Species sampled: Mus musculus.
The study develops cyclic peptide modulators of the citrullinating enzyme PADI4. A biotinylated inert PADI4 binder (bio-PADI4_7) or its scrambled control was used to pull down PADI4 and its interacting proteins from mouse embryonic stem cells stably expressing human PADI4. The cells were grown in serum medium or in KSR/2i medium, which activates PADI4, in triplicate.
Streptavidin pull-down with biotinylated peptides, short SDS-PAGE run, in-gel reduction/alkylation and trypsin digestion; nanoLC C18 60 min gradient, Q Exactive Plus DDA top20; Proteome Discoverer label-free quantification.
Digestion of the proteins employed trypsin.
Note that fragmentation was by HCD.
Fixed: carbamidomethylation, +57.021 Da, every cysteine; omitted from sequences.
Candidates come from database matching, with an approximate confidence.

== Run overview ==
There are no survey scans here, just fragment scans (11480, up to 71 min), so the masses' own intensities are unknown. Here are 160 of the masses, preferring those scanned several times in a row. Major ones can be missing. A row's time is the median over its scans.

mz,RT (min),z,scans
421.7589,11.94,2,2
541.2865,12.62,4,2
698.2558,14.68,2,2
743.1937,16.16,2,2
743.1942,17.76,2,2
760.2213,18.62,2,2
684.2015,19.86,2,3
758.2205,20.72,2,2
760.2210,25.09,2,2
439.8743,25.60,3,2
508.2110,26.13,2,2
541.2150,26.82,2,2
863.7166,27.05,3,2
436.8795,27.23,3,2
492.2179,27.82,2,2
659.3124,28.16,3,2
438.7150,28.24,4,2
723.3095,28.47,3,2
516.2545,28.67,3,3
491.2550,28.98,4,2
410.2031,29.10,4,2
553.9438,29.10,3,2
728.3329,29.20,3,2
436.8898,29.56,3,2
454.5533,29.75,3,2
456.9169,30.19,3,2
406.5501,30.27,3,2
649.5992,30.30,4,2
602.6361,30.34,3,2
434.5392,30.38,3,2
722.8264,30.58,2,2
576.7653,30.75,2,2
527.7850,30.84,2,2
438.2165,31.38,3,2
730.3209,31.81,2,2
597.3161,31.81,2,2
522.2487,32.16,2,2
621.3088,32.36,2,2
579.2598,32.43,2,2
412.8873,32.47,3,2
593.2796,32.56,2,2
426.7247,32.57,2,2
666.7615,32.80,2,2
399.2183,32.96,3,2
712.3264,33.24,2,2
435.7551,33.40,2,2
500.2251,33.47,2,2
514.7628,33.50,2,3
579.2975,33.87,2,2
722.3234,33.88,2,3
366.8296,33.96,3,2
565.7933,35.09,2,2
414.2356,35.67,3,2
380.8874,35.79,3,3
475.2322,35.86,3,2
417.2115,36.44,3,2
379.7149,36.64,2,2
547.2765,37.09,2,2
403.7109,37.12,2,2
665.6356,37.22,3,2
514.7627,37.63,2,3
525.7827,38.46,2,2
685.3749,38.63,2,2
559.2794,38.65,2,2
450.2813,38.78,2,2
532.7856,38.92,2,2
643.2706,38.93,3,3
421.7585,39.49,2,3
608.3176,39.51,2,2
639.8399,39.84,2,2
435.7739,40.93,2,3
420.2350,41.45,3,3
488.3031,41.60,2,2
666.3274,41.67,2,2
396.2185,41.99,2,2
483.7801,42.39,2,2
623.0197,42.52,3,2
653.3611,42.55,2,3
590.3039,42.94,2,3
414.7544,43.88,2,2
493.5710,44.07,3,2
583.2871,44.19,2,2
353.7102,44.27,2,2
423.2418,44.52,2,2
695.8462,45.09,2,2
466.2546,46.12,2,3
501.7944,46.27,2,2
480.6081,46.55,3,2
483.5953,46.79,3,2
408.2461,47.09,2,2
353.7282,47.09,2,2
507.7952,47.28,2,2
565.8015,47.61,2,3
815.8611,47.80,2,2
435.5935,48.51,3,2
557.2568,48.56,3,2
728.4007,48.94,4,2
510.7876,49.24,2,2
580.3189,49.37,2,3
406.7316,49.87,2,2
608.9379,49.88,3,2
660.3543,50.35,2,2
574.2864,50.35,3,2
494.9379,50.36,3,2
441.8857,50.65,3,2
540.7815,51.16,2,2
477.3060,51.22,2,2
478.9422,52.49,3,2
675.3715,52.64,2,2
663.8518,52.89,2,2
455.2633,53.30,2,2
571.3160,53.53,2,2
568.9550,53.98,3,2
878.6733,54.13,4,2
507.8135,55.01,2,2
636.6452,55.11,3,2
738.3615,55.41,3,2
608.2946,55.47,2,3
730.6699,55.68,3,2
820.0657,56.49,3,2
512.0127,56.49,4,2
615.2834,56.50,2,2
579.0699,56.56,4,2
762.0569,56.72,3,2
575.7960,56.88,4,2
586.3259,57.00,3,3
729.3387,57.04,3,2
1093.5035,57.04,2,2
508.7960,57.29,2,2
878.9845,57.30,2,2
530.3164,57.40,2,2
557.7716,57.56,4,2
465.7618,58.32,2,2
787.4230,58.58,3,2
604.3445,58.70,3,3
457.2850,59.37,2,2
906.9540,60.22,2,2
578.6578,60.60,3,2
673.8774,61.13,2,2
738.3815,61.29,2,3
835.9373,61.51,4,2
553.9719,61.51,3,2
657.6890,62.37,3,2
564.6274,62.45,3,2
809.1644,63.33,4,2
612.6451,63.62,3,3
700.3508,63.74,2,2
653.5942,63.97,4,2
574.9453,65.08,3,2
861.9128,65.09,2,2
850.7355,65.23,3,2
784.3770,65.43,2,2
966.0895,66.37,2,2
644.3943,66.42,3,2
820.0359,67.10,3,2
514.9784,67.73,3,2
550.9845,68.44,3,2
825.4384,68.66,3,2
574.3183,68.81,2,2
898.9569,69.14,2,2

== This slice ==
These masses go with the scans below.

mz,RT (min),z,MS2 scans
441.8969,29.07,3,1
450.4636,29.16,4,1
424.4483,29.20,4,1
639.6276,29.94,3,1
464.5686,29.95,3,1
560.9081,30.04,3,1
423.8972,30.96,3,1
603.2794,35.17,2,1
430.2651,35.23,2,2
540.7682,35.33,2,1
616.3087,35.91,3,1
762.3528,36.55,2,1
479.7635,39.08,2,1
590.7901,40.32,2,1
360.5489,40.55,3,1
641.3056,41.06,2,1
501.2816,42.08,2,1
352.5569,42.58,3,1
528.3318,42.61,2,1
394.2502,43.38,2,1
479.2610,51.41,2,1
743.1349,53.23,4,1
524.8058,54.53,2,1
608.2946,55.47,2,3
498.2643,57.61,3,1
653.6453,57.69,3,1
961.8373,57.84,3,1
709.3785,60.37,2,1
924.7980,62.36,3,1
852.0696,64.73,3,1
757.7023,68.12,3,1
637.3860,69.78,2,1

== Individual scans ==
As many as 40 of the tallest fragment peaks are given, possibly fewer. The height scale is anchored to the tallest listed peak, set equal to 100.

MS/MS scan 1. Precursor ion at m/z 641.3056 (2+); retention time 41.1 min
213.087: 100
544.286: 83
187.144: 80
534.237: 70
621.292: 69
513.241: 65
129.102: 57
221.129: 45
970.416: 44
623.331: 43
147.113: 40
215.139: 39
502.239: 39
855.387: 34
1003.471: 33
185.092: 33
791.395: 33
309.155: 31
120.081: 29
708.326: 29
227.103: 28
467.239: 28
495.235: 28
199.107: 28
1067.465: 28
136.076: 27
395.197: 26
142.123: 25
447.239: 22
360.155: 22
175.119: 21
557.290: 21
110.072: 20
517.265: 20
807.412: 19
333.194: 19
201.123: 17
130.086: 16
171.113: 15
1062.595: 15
Best hit: ITPDFSPETM(+15.99)K (99%)
Interpreted peaks: Imm-F (120.081), y(1)-H2O (129.102), y(1)-NH3 (130.086), y(1) (147.113), a(2) (187.144), b(2) (215.139), internal-PDF (360.155), y(3) (395.197), y(9)-CH4SO²⁺ (502.239), y(9)²⁺ (534.237), y(5)-CH4SO (557.290), y(5) (621.292), y(6) (708.326), y(7)-CH4SO (791.395), y(7) (855.387), y(8) (970.416), y(9)-CH4SO (1003.471), y(9) (1067.465)

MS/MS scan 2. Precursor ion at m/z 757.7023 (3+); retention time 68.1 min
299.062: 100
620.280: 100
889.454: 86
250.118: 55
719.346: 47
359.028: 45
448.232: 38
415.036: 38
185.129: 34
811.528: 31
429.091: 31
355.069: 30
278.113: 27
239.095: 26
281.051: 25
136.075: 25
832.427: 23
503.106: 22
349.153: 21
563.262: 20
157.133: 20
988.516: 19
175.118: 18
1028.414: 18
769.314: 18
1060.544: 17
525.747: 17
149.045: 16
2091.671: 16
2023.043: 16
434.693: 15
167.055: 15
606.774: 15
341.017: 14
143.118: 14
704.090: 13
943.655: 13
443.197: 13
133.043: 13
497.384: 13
Best hit: NYAEYQVCLAAVGLVGDLCR (99%)
Interpreted peaks: Imm-C(cam) (133.043), Imm-Y (136.075), internal-LA-CO (157.133), y(1) (175.118), internal-LA (185.129), a(2) (250.118), b(2) (278.113), b(3) (349.153), y(3) (448.232), y(4) (563.262), y(5) (620.280), y(6) (719.346), b(6) (769.314), y(7) (832.427), y(8) (889.454), y(9) (988.516), b(8) (1028.414)

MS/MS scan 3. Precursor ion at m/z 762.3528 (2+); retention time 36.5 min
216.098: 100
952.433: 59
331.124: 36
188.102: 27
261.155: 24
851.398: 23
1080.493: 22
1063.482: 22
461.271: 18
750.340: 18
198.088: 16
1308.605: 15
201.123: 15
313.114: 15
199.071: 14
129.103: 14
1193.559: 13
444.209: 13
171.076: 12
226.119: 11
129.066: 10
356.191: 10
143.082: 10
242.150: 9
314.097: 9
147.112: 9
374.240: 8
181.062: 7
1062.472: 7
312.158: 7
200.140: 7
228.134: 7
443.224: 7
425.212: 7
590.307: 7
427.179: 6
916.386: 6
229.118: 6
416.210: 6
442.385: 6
Best hit: NTDLQTTCESLNK (99%)
Interpreted peaks: y(1)-H2O (129.103), y(1) (147.112), a(2) (188.102), b(2)-H2O (198.088), b(2)-NH3 (199.071), internal-LN-CO (200.140), internal-SL (201.123), b(2) (216.098), internal-LN (228.134), internal-DL (229.118), internal-LQ (242.150), y(2) (261.155), b(3)-H2O (313.114), b(3)-NH3 (314.097), b(3) (331.124), y(3) (374.240), a(4) (416.210), b(4)-NH3 (427.179), b(4) (444.209), y(4) (461.271), y(5) (590.307), y(6) (750.340), y(7) (851.398), b(8)-H2O (916.386), y(8) (952.433), y(9)-NH3 (1063.482), y(9) (1080.493), y(11) (1308.605)

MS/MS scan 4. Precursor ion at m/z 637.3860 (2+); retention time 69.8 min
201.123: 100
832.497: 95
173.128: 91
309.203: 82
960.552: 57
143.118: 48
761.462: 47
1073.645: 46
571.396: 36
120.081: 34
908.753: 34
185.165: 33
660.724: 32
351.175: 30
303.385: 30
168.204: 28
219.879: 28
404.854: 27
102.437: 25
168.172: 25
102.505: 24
Best hit: SLLQAW(+3.99)GLILR (90%)
Interpreted peaks: a(2) (173.128), b(2) (201.123), y(5) (571.396), y(6) (761.462), y(7) (832.497), y(8) (960.552), y(9) (1073.645)

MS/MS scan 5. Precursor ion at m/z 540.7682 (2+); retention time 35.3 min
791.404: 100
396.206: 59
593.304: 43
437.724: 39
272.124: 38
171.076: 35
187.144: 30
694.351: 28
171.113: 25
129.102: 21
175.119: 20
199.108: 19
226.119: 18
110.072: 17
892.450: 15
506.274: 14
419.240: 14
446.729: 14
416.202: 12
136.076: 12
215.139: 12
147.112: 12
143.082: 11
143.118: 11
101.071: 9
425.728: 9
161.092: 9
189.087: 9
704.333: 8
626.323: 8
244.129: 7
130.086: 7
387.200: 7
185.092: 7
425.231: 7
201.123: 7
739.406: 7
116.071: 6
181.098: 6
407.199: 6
Best hit: STTPTSSPFR (99%)
Interpreted peaks: a(2) (161.092), b(2)-H2O (171.076), internal-TP-CO (171.113), y(1) (175.119), internal-TP-H2O (181.098), internal-SP (185.092), b(2) (189.087), internal-TP (199.108), b(3)-H2O (272.124), y(7)-H2O²⁺ (387.200), y(7)²⁺ (396.206), y(3) (419.240), y(8)-H2O²⁺ (437.724), y(8)²⁺ (446.729), y(4) (506.274), y(5) (593.304), y(6) (694.351), y(7) (791.404), y(8) (892.450)

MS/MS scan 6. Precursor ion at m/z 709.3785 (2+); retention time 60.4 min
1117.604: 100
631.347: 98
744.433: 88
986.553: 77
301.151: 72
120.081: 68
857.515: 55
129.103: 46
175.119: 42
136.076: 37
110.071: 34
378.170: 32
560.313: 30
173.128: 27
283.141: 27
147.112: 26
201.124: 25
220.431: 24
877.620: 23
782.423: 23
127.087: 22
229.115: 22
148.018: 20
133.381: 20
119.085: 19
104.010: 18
Best hit: NSVMELIANGTLR (99%)
Interpreted peaks: y(1) (175.119), b(3)-H2O (283.141), b(3) (301.151), y(5) (560.313), y(6) (631.347), y(7) (744.433), y(8) (857.515), y(9) (986.553), y(10) (1117.604)

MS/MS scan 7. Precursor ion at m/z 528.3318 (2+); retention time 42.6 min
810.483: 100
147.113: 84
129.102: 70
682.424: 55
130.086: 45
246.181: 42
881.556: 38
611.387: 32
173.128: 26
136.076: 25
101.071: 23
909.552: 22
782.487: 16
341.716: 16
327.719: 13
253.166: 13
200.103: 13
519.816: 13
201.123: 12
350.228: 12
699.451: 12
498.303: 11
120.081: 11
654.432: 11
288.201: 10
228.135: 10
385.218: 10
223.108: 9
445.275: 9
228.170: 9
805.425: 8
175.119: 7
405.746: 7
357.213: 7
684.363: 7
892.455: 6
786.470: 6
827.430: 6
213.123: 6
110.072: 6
Best hit: IRDILAQVK (99%)
Interpreted peaks: Imm-Q (101.071), y(1)-H2O (129.102), y(1)-NH3 (130.086), y(1) (147.113), internal-AQ (200.103), internal-QV (228.135), y(2)-H2O (228.170), y(2) (246.181), b(2)-NH3 (253.166), b(6)²⁺ (341.716), y(3)-NH3 (357.213), b(3) (385.218), b(7)²⁺ (405.746), y(4) (445.275), b(4) (498.303), precursor-NH3²⁺ (519.816), b(5) (611.387), a(6) (654.432), b(6) (682.424), a(7) (782.487), y(7) (786.470), b(7) (810.483), a(8) (881.556), b(8) (909.552)

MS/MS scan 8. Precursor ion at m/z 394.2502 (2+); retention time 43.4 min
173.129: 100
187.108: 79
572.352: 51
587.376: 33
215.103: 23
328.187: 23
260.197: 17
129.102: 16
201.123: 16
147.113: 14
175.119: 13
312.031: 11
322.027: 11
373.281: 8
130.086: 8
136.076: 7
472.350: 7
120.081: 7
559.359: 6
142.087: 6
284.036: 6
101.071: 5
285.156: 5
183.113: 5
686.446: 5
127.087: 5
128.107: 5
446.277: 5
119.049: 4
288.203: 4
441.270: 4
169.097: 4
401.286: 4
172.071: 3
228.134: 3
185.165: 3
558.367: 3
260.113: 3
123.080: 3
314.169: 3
Best hit: TVDVLLK (99%)
Interpreted peaks: y(1)-H2O (129.102), y(1)-NH3 (130.086), y(1) (147.113), a(2) (173.129), b(2)-H2O (183.113), b(2) (201.123), y(2) (260.197), internal-VDV (314.169), internal-DVL (328.187), y(3) (373.281), internal-DVLL (441.270), y(4) (472.350), y(5) (587.376), y(6) (686.446)

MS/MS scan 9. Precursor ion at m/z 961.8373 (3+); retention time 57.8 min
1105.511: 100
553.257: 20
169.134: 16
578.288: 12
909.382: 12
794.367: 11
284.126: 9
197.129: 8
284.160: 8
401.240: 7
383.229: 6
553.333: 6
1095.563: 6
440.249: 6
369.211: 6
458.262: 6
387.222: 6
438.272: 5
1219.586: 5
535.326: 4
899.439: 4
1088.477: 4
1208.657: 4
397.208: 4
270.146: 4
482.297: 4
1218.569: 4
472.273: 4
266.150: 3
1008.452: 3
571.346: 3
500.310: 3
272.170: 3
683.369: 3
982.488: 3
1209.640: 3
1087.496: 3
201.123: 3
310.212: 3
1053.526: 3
Best hit: LSTVVAPVIQSSSPEGLIPVDTDSASASR (90%)
Interpreted peaks: internal-PV-CO (169.134), internal-PV (197.129), b(2) (201.123), internal-PEG (284.126), b(3)-H2O (284.160), internal-PVI (310.212), b(4)-H2O (383.229), internal-STVV (387.222), internal-PEGL (397.208), b(4) (401.240), internal-PVIQ (438.272), b(5)-H2O (482.297), b(5) (500.310), y(11)²⁺ (553.257), b(6)-H2O (553.333), b(6) (571.346), y(6) (578.288), y(8) (794.367), y(9) (909.382), y(10) (1008.452), y(11)-H2O (1087.496), y(11)-NH3 (1088.477), y(11) (1105.511)

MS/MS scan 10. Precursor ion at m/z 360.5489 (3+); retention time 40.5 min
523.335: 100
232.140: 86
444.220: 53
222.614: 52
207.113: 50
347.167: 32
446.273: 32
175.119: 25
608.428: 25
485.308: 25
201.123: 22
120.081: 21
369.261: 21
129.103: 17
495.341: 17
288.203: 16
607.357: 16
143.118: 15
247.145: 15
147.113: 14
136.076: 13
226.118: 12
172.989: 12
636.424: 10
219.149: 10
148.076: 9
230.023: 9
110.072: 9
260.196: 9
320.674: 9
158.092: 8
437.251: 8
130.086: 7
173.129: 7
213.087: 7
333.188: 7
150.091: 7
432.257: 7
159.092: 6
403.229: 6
Best hit: RVIPGLPDGR (99%)
Interpreted peaks: b(2)-NH3²⁺ (120.081), y(1)-NH3 (158.092), y(1) (175.119), internal-PD (213.087), y(4)²⁺ (222.614), y(2) (232.140), y(3) (347.167), b(3) (369.261), y(4) (444.220), a(5) (495.341), b(5) (523.335), a(6) (608.428), b(6) (636.424)

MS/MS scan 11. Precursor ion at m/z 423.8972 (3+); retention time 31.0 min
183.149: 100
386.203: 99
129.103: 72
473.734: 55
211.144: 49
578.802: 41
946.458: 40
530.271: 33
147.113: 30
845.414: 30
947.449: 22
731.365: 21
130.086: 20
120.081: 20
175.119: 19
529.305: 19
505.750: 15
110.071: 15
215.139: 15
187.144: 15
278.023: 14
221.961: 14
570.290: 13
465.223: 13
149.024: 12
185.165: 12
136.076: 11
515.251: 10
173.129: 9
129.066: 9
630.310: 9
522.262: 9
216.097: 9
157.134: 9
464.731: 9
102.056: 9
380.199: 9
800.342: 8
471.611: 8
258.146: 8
Best hit: LPLTNSDRPEK (99%)
Interpreted peaks: Imm-E (102.056), y(1)-H2O (129.103), y(1)-NH3 (130.086), y(1) (147.113), a(2) (183.149), internal-LT-CO (187.144), b(2) (211.144), internal-LT (215.139), internal-TN (216.097), y(2)-H2O (258.146), y(10)³⁺ (386.203), y(8)-H2O²⁺ (464.731), y(8)-NH3²⁺ (465.223), y(8)²⁺ (473.734), y(4) (529.305), y(9)²⁺ (530.271), y(10)-NH3²⁺ (570.290), y(10)²⁺ (578.802), y(6) (731.365), y(7) (845.414), y(8) (946.458)

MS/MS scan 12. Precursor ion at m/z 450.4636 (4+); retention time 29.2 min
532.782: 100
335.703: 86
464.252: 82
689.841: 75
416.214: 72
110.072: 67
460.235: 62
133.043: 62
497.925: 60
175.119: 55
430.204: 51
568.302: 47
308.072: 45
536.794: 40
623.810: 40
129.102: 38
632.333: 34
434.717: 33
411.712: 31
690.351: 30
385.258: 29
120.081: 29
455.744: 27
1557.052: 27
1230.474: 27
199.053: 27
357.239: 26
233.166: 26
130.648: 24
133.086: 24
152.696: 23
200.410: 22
Best hit: CM(+15.99)IDQAHQEERPIR (99%)
Interpreted peaks: Imm-H (110.072), a(1) (133.043), y(1) (175.119), b(2) (308.072), y(5)²⁺ (335.703), y(3) (385.258), y(7)-NH3²⁺ (455.744), y(11)³⁺ (460.235), y(7)²⁺ (464.252), y(12)³⁺ (497.925), y(8)²⁺ (532.782), y(9)²⁺ (568.302), y(10)-NH3²⁺ (623.810), y(10)²⁺ (632.333), y(11)²⁺ (689.841)

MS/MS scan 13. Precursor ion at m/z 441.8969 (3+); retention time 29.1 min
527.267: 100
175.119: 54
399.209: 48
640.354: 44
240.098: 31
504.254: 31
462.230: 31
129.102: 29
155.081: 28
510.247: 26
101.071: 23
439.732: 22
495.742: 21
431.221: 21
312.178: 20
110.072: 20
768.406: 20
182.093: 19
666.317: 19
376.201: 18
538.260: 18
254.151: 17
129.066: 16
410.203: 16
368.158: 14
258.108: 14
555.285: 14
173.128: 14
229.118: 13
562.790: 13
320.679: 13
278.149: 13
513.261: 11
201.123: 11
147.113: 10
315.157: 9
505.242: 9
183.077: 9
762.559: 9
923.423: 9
Best hit: QAVEQQIQSHR (99%)
Interpreted peaks: a(1) (101.071), Imm-H (110.072), y(1) (175.119), b(2)-H2O (182.093), b(2)-NH3 (183.077), internal-VE-CO (201.123), internal-VE (229.118), internal-EQ-H2O (240.098), internal-EQ (258.108), y(2) (312.178), y(5)²⁺ (320.679), y(6)-NH3²⁺ (376.201), y(3) (399.209), b(4)-H2O (410.203), y(7)-H2O²⁺ (439.732), y(8)-H2O²⁺ (504.254), y(4)-NH3 (510.247), y(8)²⁺ (513.261), y(4) (527.267), b(5)-H2O (538.260), y(9)²⁺ (562.790), y(5) (640.354), b(6)-H2O (666.317), y(6) (768.406)

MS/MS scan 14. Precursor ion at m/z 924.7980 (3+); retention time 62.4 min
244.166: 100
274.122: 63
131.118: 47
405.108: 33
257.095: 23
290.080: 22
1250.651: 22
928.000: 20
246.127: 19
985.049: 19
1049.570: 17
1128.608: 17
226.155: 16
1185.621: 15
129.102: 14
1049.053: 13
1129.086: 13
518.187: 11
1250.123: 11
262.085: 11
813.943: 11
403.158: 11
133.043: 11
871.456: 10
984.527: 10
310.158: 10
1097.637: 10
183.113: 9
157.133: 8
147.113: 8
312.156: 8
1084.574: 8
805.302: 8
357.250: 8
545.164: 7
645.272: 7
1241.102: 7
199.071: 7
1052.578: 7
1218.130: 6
Best hit: ICEDSAEILDSDVLDRPLNIM(+15.99)IPK (99%)
Interpreted peaks: y(1)-H2O (129.102), Imm-C(cam) (133.043), y(1) (147.113), y(2)-H2O (226.155), y(2) (244.166), a(2) (246.127), internal-CE-CO (262.085), b(2) (274.122), internal-CE (290.080), y(3) (357.250), b(3) (403.158), internal-CED (405.108), b(4) (518.187), b(7) (805.302), y(14)²⁺ (813.943), y(15)²⁺ (871.456), y(16)²⁺ (928.000), y(17)²⁺ (984.527), y(18)²⁺ (1049.053), y(19)-CH4SO²⁺ (1052.578), y(19)²⁺ (1084.574), y(9) (1097.637), y(21)²⁺ (1185.621), y(22)-CH4SO²⁺ (1218.130), y(22)-H2O²⁺ (1241.102), y(22)²⁺ (1250.123)

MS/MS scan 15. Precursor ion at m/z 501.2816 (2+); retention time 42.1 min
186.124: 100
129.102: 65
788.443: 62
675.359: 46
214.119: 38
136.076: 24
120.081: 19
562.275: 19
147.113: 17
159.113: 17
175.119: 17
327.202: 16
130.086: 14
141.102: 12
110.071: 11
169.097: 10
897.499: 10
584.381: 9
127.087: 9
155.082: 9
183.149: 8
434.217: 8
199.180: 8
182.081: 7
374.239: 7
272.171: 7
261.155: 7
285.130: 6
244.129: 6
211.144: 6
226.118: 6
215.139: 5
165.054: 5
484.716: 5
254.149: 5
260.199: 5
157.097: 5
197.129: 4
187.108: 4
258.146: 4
Best hit: NVILQCVR (99%)
Interpreted peaks: y(1) (175.119), a(2) (186.124), b(2) (214.119), b(3) (327.202), y(3) (434.217), y(4) (562.275), y(5) (675.359), y(6) (788.443)

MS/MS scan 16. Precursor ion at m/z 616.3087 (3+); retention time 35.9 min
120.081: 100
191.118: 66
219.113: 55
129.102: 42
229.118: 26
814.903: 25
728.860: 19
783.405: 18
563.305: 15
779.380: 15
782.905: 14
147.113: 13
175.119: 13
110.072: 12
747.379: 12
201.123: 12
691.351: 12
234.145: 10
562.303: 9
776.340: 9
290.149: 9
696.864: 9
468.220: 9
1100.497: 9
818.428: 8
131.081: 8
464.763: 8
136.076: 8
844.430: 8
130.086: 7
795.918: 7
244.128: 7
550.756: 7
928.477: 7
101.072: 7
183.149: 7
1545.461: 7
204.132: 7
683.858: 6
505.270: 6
Best hit: FAATGSLVHHM(+15.99)TGLSSSK (90%)
Interpreted peaks: Imm-H (110.072), Imm-F (120.081), y(1)-H2O (129.102), y(1)-NH3 (130.086), y(1) (147.113), a(2) (191.118), internal-SL (201.123), b(2) (219.113), y(2) (234.145), internal-AAT (244.128), b(3) (290.149), y(10)²⁺ (550.756), y(13)-H2O²⁺ (691.351), y(14)-CH4SO²⁺ (696.864), y(14)²⁺ (728.860), y(15)²⁺ (779.380), y(16)-CH4SO²⁺ (782.905), y(16)-CH4SO²⁺ iso1 (783.405), y(16)²⁺ (814.903), y(10) (1100.497)

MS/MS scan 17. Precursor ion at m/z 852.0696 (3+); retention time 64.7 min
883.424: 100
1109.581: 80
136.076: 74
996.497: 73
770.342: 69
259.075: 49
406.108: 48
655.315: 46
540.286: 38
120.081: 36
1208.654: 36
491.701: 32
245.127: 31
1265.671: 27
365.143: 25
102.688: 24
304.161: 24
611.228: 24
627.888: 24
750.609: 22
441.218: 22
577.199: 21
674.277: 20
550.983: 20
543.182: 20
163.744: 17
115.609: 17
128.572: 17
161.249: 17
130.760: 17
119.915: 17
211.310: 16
Best hit: EM(+15.99)M(+15.99)SNPFLGSYGVIILDDVHER (90%)
Interpreted peaks: Imm-F (120.081), Imm-Y (136.076), internal-PF (245.127), b(2)-H2O (259.075), y(2) (304.161), internal-GSYG (365.143), b(3)-H2O (406.108), y(3) (441.218), y(4) (540.286), y(5) (655.315), y(6) (770.342), y(7) (883.424), y(8) (996.497), y(9) (1109.581), y(10) (1208.654), y(11) (1265.671)

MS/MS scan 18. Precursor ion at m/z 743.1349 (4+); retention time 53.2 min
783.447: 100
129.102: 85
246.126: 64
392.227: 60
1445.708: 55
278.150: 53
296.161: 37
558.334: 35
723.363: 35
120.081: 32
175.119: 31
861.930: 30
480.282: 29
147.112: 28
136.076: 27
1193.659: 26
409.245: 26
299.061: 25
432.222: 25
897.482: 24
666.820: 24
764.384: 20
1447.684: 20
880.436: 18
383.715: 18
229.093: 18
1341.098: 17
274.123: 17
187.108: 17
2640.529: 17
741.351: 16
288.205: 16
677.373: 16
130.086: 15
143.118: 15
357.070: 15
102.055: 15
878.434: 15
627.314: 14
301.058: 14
Best hit: CITELEQHLHAIPPTLAM(+15.99)NPQAQALR at M+1 (90%)
Interpreted peaks: Imm-E (102.055), y(1) (175.119), a(2) (246.126), b(2) (274.123), internal-PPT-H2O (278.150), y(2) (288.205), internal-PPT (296.161), y(7)-NH3²⁺ (383.715), y(7)²⁺ (392.227), internal-IPPT (409.245), internal-PPTLA (480.282), y(5) (558.334), internal-PPTLAM(+15.99) (627.314), b(11)²⁺ (666.820), b(12)²⁺ (723.363), y(7) (783.447), b(15)-H2O²⁺ (861.930), y(8) (897.482), b(12) (1445.708)

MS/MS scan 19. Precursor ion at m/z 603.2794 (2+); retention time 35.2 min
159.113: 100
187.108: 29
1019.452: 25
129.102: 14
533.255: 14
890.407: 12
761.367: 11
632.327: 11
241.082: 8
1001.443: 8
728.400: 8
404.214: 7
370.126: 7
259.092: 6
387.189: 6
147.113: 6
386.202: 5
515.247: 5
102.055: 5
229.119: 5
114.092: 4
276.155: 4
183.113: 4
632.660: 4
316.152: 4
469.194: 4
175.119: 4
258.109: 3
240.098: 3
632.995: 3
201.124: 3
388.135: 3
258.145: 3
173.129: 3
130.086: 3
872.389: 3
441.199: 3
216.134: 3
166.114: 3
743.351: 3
Best hit: SVEEEVEQEK (99%)
Interpreted peaks: Imm-E (102.055), y(1)-H2O (129.102), y(1)-NH3 (130.086), y(1) (147.113), a(2) (159.113), b(2) (187.108), internal-VE-CO (201.124), internal-VE (229.119), internal-EQ-H2O (240.098), internal-EE-H2O (241.082), internal-EQ (258.109), y(2)-H2O (258.145), internal-EE (259.092), y(2) (276.155), b(3) (316.152), internal-EEE-H2O (370.126), y(3)-H2O (386.202), y(3)-NH3 (387.189), internal-EEE (388.135), y(3) (404.214), y(4)-H2O (515.247), y(4) (533.255), y(5) (632.327), y(6)-H2O (743.351), y(6) (761.367), y(7)-H2O (872.389), y(7) (890.407), y(8)-H2O (1001.443), y(8) (1019.452)

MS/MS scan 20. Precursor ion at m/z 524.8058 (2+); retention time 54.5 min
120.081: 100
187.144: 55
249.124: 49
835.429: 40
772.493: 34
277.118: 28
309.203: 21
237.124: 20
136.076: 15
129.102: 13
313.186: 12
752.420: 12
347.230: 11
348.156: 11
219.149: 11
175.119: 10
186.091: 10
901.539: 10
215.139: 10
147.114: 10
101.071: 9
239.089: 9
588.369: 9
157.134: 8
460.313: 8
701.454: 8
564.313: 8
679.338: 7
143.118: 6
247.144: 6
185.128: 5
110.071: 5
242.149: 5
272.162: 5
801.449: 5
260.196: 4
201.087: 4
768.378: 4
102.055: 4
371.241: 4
Best hit: FEALQLSLK (98%)
Interpreted peaks: Imm-Q (101.071), Imm-E (102.055), Imm-F (120.081), y(1)-H2O (129.102), y(1) (147.114), internal-AL-CO (157.134), internal-AL (185.128), internal-EA (201.087), internal-LQ (242.149), a(2) (249.124), y(2) (260.196), b(2) (277.118), internal-ALQ (313.186), y(3) (347.230), b(3) (348.156), y(4) (460.313), y(5) (588.369), y(6) (701.454), y(7) (772.493), y(8) (901.539)

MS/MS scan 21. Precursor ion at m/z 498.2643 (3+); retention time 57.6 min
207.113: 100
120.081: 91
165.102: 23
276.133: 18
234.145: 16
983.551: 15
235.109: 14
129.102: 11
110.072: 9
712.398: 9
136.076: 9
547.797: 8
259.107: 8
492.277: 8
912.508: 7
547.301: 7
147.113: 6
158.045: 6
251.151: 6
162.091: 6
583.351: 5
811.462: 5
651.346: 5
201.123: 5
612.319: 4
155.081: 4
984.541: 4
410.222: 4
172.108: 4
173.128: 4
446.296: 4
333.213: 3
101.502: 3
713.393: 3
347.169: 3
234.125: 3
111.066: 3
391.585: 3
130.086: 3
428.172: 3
Best hit: SFFQATVEHLVSK (99%)
Interpreted peaks: Imm-H (110.072), Imm-F (120.081), y(1)-H2O (129.102), y(1)-NH3 (130.086), y(1) (147.113), internal-TV-CO (173.128), internal-TV (201.123), a(2) (207.113), y(2) (234.145), b(2) (235.109), internal-HL (251.151), internal-FQ (276.133), y(3) (333.213), internal-FQA (347.169), y(4) (446.296), y(9)²⁺ (492.277), y(10)-H2O²⁺ (547.301), y(10)-NH3²⁺ (547.797), y(5) (583.351), y(6) (712.398), y(7) (811.462), y(8) (912.508), y(9) (983.551)

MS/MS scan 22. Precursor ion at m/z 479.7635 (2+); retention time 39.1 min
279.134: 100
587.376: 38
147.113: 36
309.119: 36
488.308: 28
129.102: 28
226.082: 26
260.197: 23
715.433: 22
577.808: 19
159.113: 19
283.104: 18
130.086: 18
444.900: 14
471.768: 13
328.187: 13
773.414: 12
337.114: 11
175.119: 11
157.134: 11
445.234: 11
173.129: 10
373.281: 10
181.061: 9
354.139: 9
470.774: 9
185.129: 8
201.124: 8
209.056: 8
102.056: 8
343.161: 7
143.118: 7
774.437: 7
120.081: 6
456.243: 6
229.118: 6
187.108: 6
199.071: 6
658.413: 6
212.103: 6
Best hit: ENGAVDIIK (99%)
Interpreted peaks: a(1) (102.056), y(1)-H2O (129.102), y(1)-NH3 (130.086), y(1) (147.113), b(2)-H2O (226.082), y(2) (260.197), b(3)-H2O (283.104), internal-VDI (328.187), internal-GAVD (343.161), b(4)-H2O (354.139), y(3) (373.281), y(4) (488.308), y(5) (587.376), y(6) (658.413), y(7) (715.433)

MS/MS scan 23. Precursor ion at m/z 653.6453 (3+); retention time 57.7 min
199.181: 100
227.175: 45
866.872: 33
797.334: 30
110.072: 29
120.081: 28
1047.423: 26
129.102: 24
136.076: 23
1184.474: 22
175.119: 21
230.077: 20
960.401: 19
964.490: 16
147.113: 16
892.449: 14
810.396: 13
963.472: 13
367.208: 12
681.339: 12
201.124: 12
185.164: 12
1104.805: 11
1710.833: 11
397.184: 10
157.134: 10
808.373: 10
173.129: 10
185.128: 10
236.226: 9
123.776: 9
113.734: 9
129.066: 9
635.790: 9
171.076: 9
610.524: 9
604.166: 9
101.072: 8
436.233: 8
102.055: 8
Best hit: LLAAGTFTHSYPFCW(+31.99)R (40%); alternatively anything else (60%)
Interpreted peaks: internal-AG-CO (101.072), Imm-H (110.072), Imm-F (120.081), internal-AG (129.066), Imm-Y (136.076), internal-LA-CO (157.134), y(1) (175.119), internal-LA (185.128), a(2) (199.181), b(2) (227.175), y(5) (797.334), y(14)²⁺ (866.872), y(6) (960.401), y(7) (1047.423), y(8) (1184.474)

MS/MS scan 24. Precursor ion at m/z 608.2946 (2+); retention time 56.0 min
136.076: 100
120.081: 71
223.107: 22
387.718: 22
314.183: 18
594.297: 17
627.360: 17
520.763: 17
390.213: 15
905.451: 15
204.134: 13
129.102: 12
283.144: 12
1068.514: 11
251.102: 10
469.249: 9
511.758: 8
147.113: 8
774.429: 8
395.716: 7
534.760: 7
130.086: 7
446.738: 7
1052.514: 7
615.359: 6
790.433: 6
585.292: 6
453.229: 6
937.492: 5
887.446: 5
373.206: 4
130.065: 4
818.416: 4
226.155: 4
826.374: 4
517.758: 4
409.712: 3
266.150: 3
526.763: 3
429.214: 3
Best hit: FYPPSHPQDK (60%); alternatively FPYPSHPQDK (15%); alternatively anything else (25%)
Two adjacent residues could be the other way round.
Interpreted peaks (top candidate): Imm-F (120.081), y(1)-H2O (129.102), y(1)-NH3 (130.086), Imm-Y (136.076), y(1) (147.113), a(2) (283.144), y(8)²⁺ (453.229), y(9)²⁺ (534.760), y(8)-H2O (887.446), y(8) (905.451), y(9) (1068.514)

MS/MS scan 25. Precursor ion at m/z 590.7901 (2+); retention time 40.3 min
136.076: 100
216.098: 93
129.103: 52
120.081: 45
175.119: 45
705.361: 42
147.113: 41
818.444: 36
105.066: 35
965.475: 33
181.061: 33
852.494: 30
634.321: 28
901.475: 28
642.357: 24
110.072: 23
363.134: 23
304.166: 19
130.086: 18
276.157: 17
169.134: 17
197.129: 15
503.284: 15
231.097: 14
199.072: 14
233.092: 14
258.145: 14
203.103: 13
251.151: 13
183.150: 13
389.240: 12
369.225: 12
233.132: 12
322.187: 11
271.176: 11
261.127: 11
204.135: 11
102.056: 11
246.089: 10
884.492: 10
Best hit: SQM(+15.99)LAMNIEK (99%)
Interpreted peaks: Imm-E (102.056), y(1)-H2O (129.103), y(1)-NH3 (130.086), y(1) (147.113), b(2)-NH3 (199.072), b(2) (216.098), y(2)-H2O (258.145), y(2) (276.157), b(3) (363.134), y(3) (389.240), y(4) (503.284), y(5) (634.321), y(6) (705.361), y(7) (818.444), y(8) (965.475)

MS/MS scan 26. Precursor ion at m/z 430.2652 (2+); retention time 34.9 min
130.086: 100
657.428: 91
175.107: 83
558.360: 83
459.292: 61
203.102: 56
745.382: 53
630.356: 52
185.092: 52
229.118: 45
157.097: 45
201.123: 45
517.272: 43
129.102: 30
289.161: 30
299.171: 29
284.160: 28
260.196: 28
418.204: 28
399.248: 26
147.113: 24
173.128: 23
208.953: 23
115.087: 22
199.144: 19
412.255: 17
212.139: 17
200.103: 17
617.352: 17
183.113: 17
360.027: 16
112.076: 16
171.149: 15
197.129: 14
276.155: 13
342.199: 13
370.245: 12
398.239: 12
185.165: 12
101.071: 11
Best hit: TTVVAQLK (99%)
Interpreted peaks: Imm-Q (101.071), y(1)-H2O (129.102), y(1)-NH3 (130.086), y(1) (147.113), internal-VV-CO (171.149), internal-TV-CO (173.128), a(2) (175.107), internal-TV-H2O (183.113), b(2)-H2O (185.092), internal-VV (199.144), internal-AQ (200.103), internal-TV (201.123), b(2) (203.102), y(2) (260.196), b(3)-H2O (284.160), internal-VAQ (299.171), y(3)-H2O (370.245), internal-VVAQ (398.239), internal-VAQL (412.255), y(4) (459.292), y(5) (558.360), y(6) (657.428)

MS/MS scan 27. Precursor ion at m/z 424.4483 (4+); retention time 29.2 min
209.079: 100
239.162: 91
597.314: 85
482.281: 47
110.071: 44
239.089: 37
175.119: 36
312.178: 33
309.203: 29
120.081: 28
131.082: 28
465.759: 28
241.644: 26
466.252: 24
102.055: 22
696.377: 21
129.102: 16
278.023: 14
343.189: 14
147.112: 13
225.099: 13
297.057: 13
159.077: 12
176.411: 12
Best hit: ASTQHSEEEVDGLHR (90%)
Interpreted peaks: Imm-E (102.055), Imm-H (110.071), a(2) (131.082), b(2) (159.077), y(1) (175.119), internal-HS (225.099), y(4)²⁺ (241.644), y(2) (312.178), y(4) (482.281), y(5) (597.314), y(6) (696.377)

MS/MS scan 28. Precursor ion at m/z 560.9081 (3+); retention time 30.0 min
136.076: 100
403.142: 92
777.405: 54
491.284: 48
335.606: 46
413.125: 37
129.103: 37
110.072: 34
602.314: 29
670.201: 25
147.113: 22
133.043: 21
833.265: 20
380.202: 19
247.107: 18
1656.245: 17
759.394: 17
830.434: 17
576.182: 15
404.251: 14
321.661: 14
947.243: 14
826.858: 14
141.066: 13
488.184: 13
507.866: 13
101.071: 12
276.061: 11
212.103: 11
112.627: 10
Best hit: CPHCDYAGTQSGSLK (90%)
Interpreted peaks: Imm-Q (101.071), Imm-H (110.072), y(1)-H2O (129.103), a(1) (133.043), Imm-Y (136.076), y(1) (147.113), b(5)²⁺ (335.606), y(8)-H2O²⁺ (380.202), y(4) (404.251), internal-HCD (413.125), y(5) (491.284), internal-HCDY (576.182), y(6)-NH3 (602.314), b(5) (670.201), y(8)-H2O (759.394), y(8) (777.405), y(9)-H2O (830.434), b(6) (833.265)

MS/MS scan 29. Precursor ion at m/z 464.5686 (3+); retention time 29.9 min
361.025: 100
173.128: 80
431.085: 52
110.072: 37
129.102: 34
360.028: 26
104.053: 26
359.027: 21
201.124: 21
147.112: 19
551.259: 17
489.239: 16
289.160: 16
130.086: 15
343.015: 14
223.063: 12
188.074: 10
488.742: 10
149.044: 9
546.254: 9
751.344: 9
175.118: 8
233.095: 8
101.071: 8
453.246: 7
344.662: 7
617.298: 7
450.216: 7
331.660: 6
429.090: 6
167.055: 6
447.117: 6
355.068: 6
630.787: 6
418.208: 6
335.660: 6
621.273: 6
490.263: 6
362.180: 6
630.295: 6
Best hit: KATVDM(+15.99)LQAEGGR (90%)
Interpreted peaks: Imm-Q (101.071), Imm-M (104.053), y(1) (175.118), y(3) (289.160), b(6)²⁺ (331.660), y(4) (418.208), y(5) (489.239), y(10)²⁺ (546.254), y(6) (617.298)

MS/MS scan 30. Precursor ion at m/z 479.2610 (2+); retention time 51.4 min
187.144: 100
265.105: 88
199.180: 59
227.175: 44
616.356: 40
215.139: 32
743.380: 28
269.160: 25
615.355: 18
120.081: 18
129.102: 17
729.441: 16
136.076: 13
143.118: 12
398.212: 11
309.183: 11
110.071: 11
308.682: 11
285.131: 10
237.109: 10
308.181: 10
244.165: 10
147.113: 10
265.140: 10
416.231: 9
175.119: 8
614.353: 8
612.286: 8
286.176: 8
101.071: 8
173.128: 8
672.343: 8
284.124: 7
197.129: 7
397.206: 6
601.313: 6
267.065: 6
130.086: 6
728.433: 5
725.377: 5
Best hit: TLAAGQFHI (99%)
Interpreted peaks: Imm-Q (101.071), Imm-H (110.071), Imm-F (120.081), a(2) (187.144), b(2)-H2O (197.129), b(2) (215.139), y(2) (269.160), b(3) (286.176), y(3) (416.231), y(5) (601.313), y(6) (672.343), y(7) (743.380)

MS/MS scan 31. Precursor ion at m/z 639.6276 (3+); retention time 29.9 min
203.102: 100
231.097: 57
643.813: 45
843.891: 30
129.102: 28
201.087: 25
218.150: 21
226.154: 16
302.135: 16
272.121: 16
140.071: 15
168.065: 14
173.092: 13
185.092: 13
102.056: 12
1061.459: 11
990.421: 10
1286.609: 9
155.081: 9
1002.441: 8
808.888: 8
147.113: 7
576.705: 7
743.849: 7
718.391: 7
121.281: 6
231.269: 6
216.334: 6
Best hit: TEAEAEPKAEAENEAEAK (90%)
Interpreted peaks: Imm-E (102.056), y(1)-H2O (129.102), y(1) (147.113), internal-EA-CO (173.092), internal-EA (201.087), a(2) (203.102), y(2) (218.150), internal-PK (226.154), b(2) (231.097), internal-AEA (272.121), b(3) (302.135), y(12)²⁺ (643.813), y(14)²⁺ (743.849), y(16)²⁺ (843.891), y(9) (990.421), y(10) (1061.459), y(12) (1286.609)

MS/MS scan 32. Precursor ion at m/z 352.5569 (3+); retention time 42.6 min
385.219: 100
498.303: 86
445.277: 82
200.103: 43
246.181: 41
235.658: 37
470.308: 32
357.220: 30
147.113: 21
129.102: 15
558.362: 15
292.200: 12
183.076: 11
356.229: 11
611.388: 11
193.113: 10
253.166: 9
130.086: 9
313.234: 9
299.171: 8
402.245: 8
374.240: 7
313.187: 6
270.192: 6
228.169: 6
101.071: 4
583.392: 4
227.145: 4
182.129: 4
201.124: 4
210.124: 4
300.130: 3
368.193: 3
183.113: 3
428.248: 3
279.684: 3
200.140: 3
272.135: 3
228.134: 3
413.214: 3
Same neutral mass as scan 7, at another charge and at about the same time. Recurring here: that scan's b(3), b(4), b(5), y(1), y(2) and y(4).
Best hit: IRDILAQVK (99%)
Interpreted peaks: Imm-Q (101.071), y(1)-H2O (129.102), y(1)-NH3 (130.086), y(1) (147.113), b(3)²⁺ (193.113), internal-AQ (200.103), internal-QV-CO (200.140), internal-QV (228.134), y(2)-H2O (228.169), y(2) (246.181), b(2)-NH3 (253.166), b(2) (270.192), internal-RD (272.135), y(5)²⁺ (279.684), internal-AQV (299.171), internal-LAQ (313.187), y(3)-H2O (356.229), b(3)-NH3 (368.193), y(3) (374.240), b(3) (385.219), y(4)-NH3 (428.248), y(4) (445.277), a(4) (470.308), b(4) (498.303), y(5) (558.362), a(5) (583.392), b(5) (611.388)

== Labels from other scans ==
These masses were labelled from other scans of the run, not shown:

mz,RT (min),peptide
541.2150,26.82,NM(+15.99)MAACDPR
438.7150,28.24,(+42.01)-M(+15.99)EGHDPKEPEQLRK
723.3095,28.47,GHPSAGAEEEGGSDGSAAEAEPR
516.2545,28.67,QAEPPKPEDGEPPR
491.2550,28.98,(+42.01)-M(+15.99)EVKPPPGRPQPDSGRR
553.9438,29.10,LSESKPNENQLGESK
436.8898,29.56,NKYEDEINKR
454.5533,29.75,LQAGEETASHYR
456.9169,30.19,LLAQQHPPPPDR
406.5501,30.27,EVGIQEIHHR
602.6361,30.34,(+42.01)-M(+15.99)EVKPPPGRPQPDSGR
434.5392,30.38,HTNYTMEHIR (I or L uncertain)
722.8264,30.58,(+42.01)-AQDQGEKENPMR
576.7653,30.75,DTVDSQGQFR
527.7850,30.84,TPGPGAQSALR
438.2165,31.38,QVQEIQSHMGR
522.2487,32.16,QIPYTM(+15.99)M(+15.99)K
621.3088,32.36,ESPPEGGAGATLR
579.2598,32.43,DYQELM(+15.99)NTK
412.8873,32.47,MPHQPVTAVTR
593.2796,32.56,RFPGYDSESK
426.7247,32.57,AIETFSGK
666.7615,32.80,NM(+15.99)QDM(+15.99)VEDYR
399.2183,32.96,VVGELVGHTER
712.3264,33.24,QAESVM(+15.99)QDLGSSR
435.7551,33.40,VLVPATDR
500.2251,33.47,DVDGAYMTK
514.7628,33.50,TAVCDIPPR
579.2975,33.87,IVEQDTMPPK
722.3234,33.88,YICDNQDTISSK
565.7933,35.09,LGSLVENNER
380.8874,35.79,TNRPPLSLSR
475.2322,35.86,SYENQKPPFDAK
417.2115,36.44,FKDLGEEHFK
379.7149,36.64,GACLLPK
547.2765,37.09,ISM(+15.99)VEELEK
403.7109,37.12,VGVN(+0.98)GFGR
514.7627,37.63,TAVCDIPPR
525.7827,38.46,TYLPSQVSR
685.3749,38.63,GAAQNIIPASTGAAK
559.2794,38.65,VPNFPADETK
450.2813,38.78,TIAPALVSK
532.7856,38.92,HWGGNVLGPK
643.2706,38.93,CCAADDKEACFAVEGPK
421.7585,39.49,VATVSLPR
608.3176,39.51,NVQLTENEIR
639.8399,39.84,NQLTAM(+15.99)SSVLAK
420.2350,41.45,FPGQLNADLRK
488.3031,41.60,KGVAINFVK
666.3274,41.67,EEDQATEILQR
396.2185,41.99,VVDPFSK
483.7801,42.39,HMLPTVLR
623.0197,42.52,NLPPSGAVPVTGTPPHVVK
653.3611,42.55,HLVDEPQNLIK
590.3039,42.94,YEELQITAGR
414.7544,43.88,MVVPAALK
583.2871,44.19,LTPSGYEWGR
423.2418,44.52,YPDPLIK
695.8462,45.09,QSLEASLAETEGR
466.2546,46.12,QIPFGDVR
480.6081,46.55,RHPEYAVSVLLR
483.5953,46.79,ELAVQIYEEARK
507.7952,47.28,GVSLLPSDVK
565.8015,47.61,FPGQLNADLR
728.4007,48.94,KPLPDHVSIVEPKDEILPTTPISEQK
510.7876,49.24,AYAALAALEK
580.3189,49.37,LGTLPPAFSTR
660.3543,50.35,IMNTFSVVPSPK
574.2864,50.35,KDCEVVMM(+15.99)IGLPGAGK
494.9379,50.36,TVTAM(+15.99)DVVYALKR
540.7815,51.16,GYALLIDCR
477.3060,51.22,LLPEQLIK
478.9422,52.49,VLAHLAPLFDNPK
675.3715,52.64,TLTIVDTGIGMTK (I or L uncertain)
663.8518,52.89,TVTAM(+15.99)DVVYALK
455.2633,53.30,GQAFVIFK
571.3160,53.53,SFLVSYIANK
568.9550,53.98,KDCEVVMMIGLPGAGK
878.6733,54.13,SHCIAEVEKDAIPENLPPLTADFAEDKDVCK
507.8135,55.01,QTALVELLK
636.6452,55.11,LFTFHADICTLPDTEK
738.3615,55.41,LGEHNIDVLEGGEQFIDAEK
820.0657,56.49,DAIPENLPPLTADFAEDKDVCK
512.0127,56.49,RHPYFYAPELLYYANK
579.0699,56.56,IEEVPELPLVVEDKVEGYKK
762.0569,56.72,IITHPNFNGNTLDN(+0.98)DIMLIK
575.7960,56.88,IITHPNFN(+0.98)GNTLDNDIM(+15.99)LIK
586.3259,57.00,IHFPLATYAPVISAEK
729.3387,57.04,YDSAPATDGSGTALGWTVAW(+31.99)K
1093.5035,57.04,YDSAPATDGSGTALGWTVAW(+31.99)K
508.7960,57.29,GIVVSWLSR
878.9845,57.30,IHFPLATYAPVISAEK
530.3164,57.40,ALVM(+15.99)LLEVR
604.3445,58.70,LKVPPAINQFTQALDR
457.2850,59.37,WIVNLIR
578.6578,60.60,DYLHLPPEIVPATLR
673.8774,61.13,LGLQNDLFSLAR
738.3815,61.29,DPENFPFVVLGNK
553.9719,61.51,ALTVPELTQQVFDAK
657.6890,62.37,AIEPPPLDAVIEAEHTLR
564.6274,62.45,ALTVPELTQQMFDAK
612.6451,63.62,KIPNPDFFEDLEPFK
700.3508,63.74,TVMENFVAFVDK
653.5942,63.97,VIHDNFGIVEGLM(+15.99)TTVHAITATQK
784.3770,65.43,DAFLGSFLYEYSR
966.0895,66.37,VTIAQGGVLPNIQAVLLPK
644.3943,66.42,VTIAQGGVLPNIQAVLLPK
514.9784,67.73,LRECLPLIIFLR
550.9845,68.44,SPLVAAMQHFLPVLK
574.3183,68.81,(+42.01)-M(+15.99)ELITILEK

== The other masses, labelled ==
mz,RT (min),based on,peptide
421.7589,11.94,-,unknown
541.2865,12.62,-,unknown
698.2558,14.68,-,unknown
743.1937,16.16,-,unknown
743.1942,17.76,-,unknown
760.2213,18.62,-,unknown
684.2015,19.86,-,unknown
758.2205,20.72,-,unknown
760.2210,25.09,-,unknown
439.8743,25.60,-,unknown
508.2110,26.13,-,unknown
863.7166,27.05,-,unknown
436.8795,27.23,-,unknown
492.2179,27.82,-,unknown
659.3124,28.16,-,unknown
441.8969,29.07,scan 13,QAVEQQIQSHR
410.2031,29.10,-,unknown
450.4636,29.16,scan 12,CM(+15.99)IDQAHQEERPIR
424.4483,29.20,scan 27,ASTQHSEEEVDGLHR
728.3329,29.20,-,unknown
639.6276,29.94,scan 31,TEAEAEPKAEAENEAEAK
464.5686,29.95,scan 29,KATVDM(+15.99)LQAEGGR
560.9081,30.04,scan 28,CPHCDYAGTQSGSLK
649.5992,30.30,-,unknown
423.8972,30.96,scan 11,LPLTNSDRPEK
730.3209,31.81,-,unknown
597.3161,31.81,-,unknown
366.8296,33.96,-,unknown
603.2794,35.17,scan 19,SVEEEVEQEK
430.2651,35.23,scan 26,TTVVAQLK
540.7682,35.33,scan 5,STTPTSSPFR
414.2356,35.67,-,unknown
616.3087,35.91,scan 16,FAATGSLVHHM(+15.99)TGLSSSK
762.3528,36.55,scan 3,NTDLQTTCESLNK
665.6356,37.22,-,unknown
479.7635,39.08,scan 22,ENGAVDIIK
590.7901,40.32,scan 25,SQM(+15.99)LAMNIEK
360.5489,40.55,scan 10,RVIPGLPDGR
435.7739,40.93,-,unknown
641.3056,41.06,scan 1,ITPDFSPETM(+15.99)K
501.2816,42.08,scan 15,NVILQCVR
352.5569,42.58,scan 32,IRDILAQVK
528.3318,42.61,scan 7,IRDILAQVK
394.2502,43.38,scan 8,TVDVLLK
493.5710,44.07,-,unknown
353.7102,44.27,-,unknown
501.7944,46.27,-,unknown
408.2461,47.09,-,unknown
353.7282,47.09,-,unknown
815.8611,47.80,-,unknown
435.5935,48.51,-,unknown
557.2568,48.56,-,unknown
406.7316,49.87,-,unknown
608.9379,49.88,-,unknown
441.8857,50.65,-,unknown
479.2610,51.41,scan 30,TLAAGQFHI
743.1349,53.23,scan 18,CITELEQHLHAIPPTLAM(+15.99)NPQAQALR at M+1
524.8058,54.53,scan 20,FEALQLSLK
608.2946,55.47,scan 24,FYPPSHPQDK (uncertain)
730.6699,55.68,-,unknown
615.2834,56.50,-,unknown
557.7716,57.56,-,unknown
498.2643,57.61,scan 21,SFFQATVEHLVSK
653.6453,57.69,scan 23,LLAAGTFTHSYPFCW(+31.99)R (only a guess)
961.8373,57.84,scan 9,LSTVVAPVIQSSSPEGLIPVDTDSASASR
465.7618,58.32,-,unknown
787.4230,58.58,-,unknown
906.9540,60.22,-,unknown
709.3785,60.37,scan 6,NSVMELIANGTLR
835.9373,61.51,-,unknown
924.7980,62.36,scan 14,ICEDSAEILDSDVLDRPLNIM(+15.99)IPK
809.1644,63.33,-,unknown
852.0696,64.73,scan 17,EM(+15.99)M(+15.99)SNPFLGSYGVIILDDVHER
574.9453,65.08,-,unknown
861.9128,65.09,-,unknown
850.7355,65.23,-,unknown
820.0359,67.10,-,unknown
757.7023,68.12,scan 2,NYAEYQVCLAAVGLVGDLCR
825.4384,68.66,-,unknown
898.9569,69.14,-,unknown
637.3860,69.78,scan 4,SLLQAW(+3.99)GLILR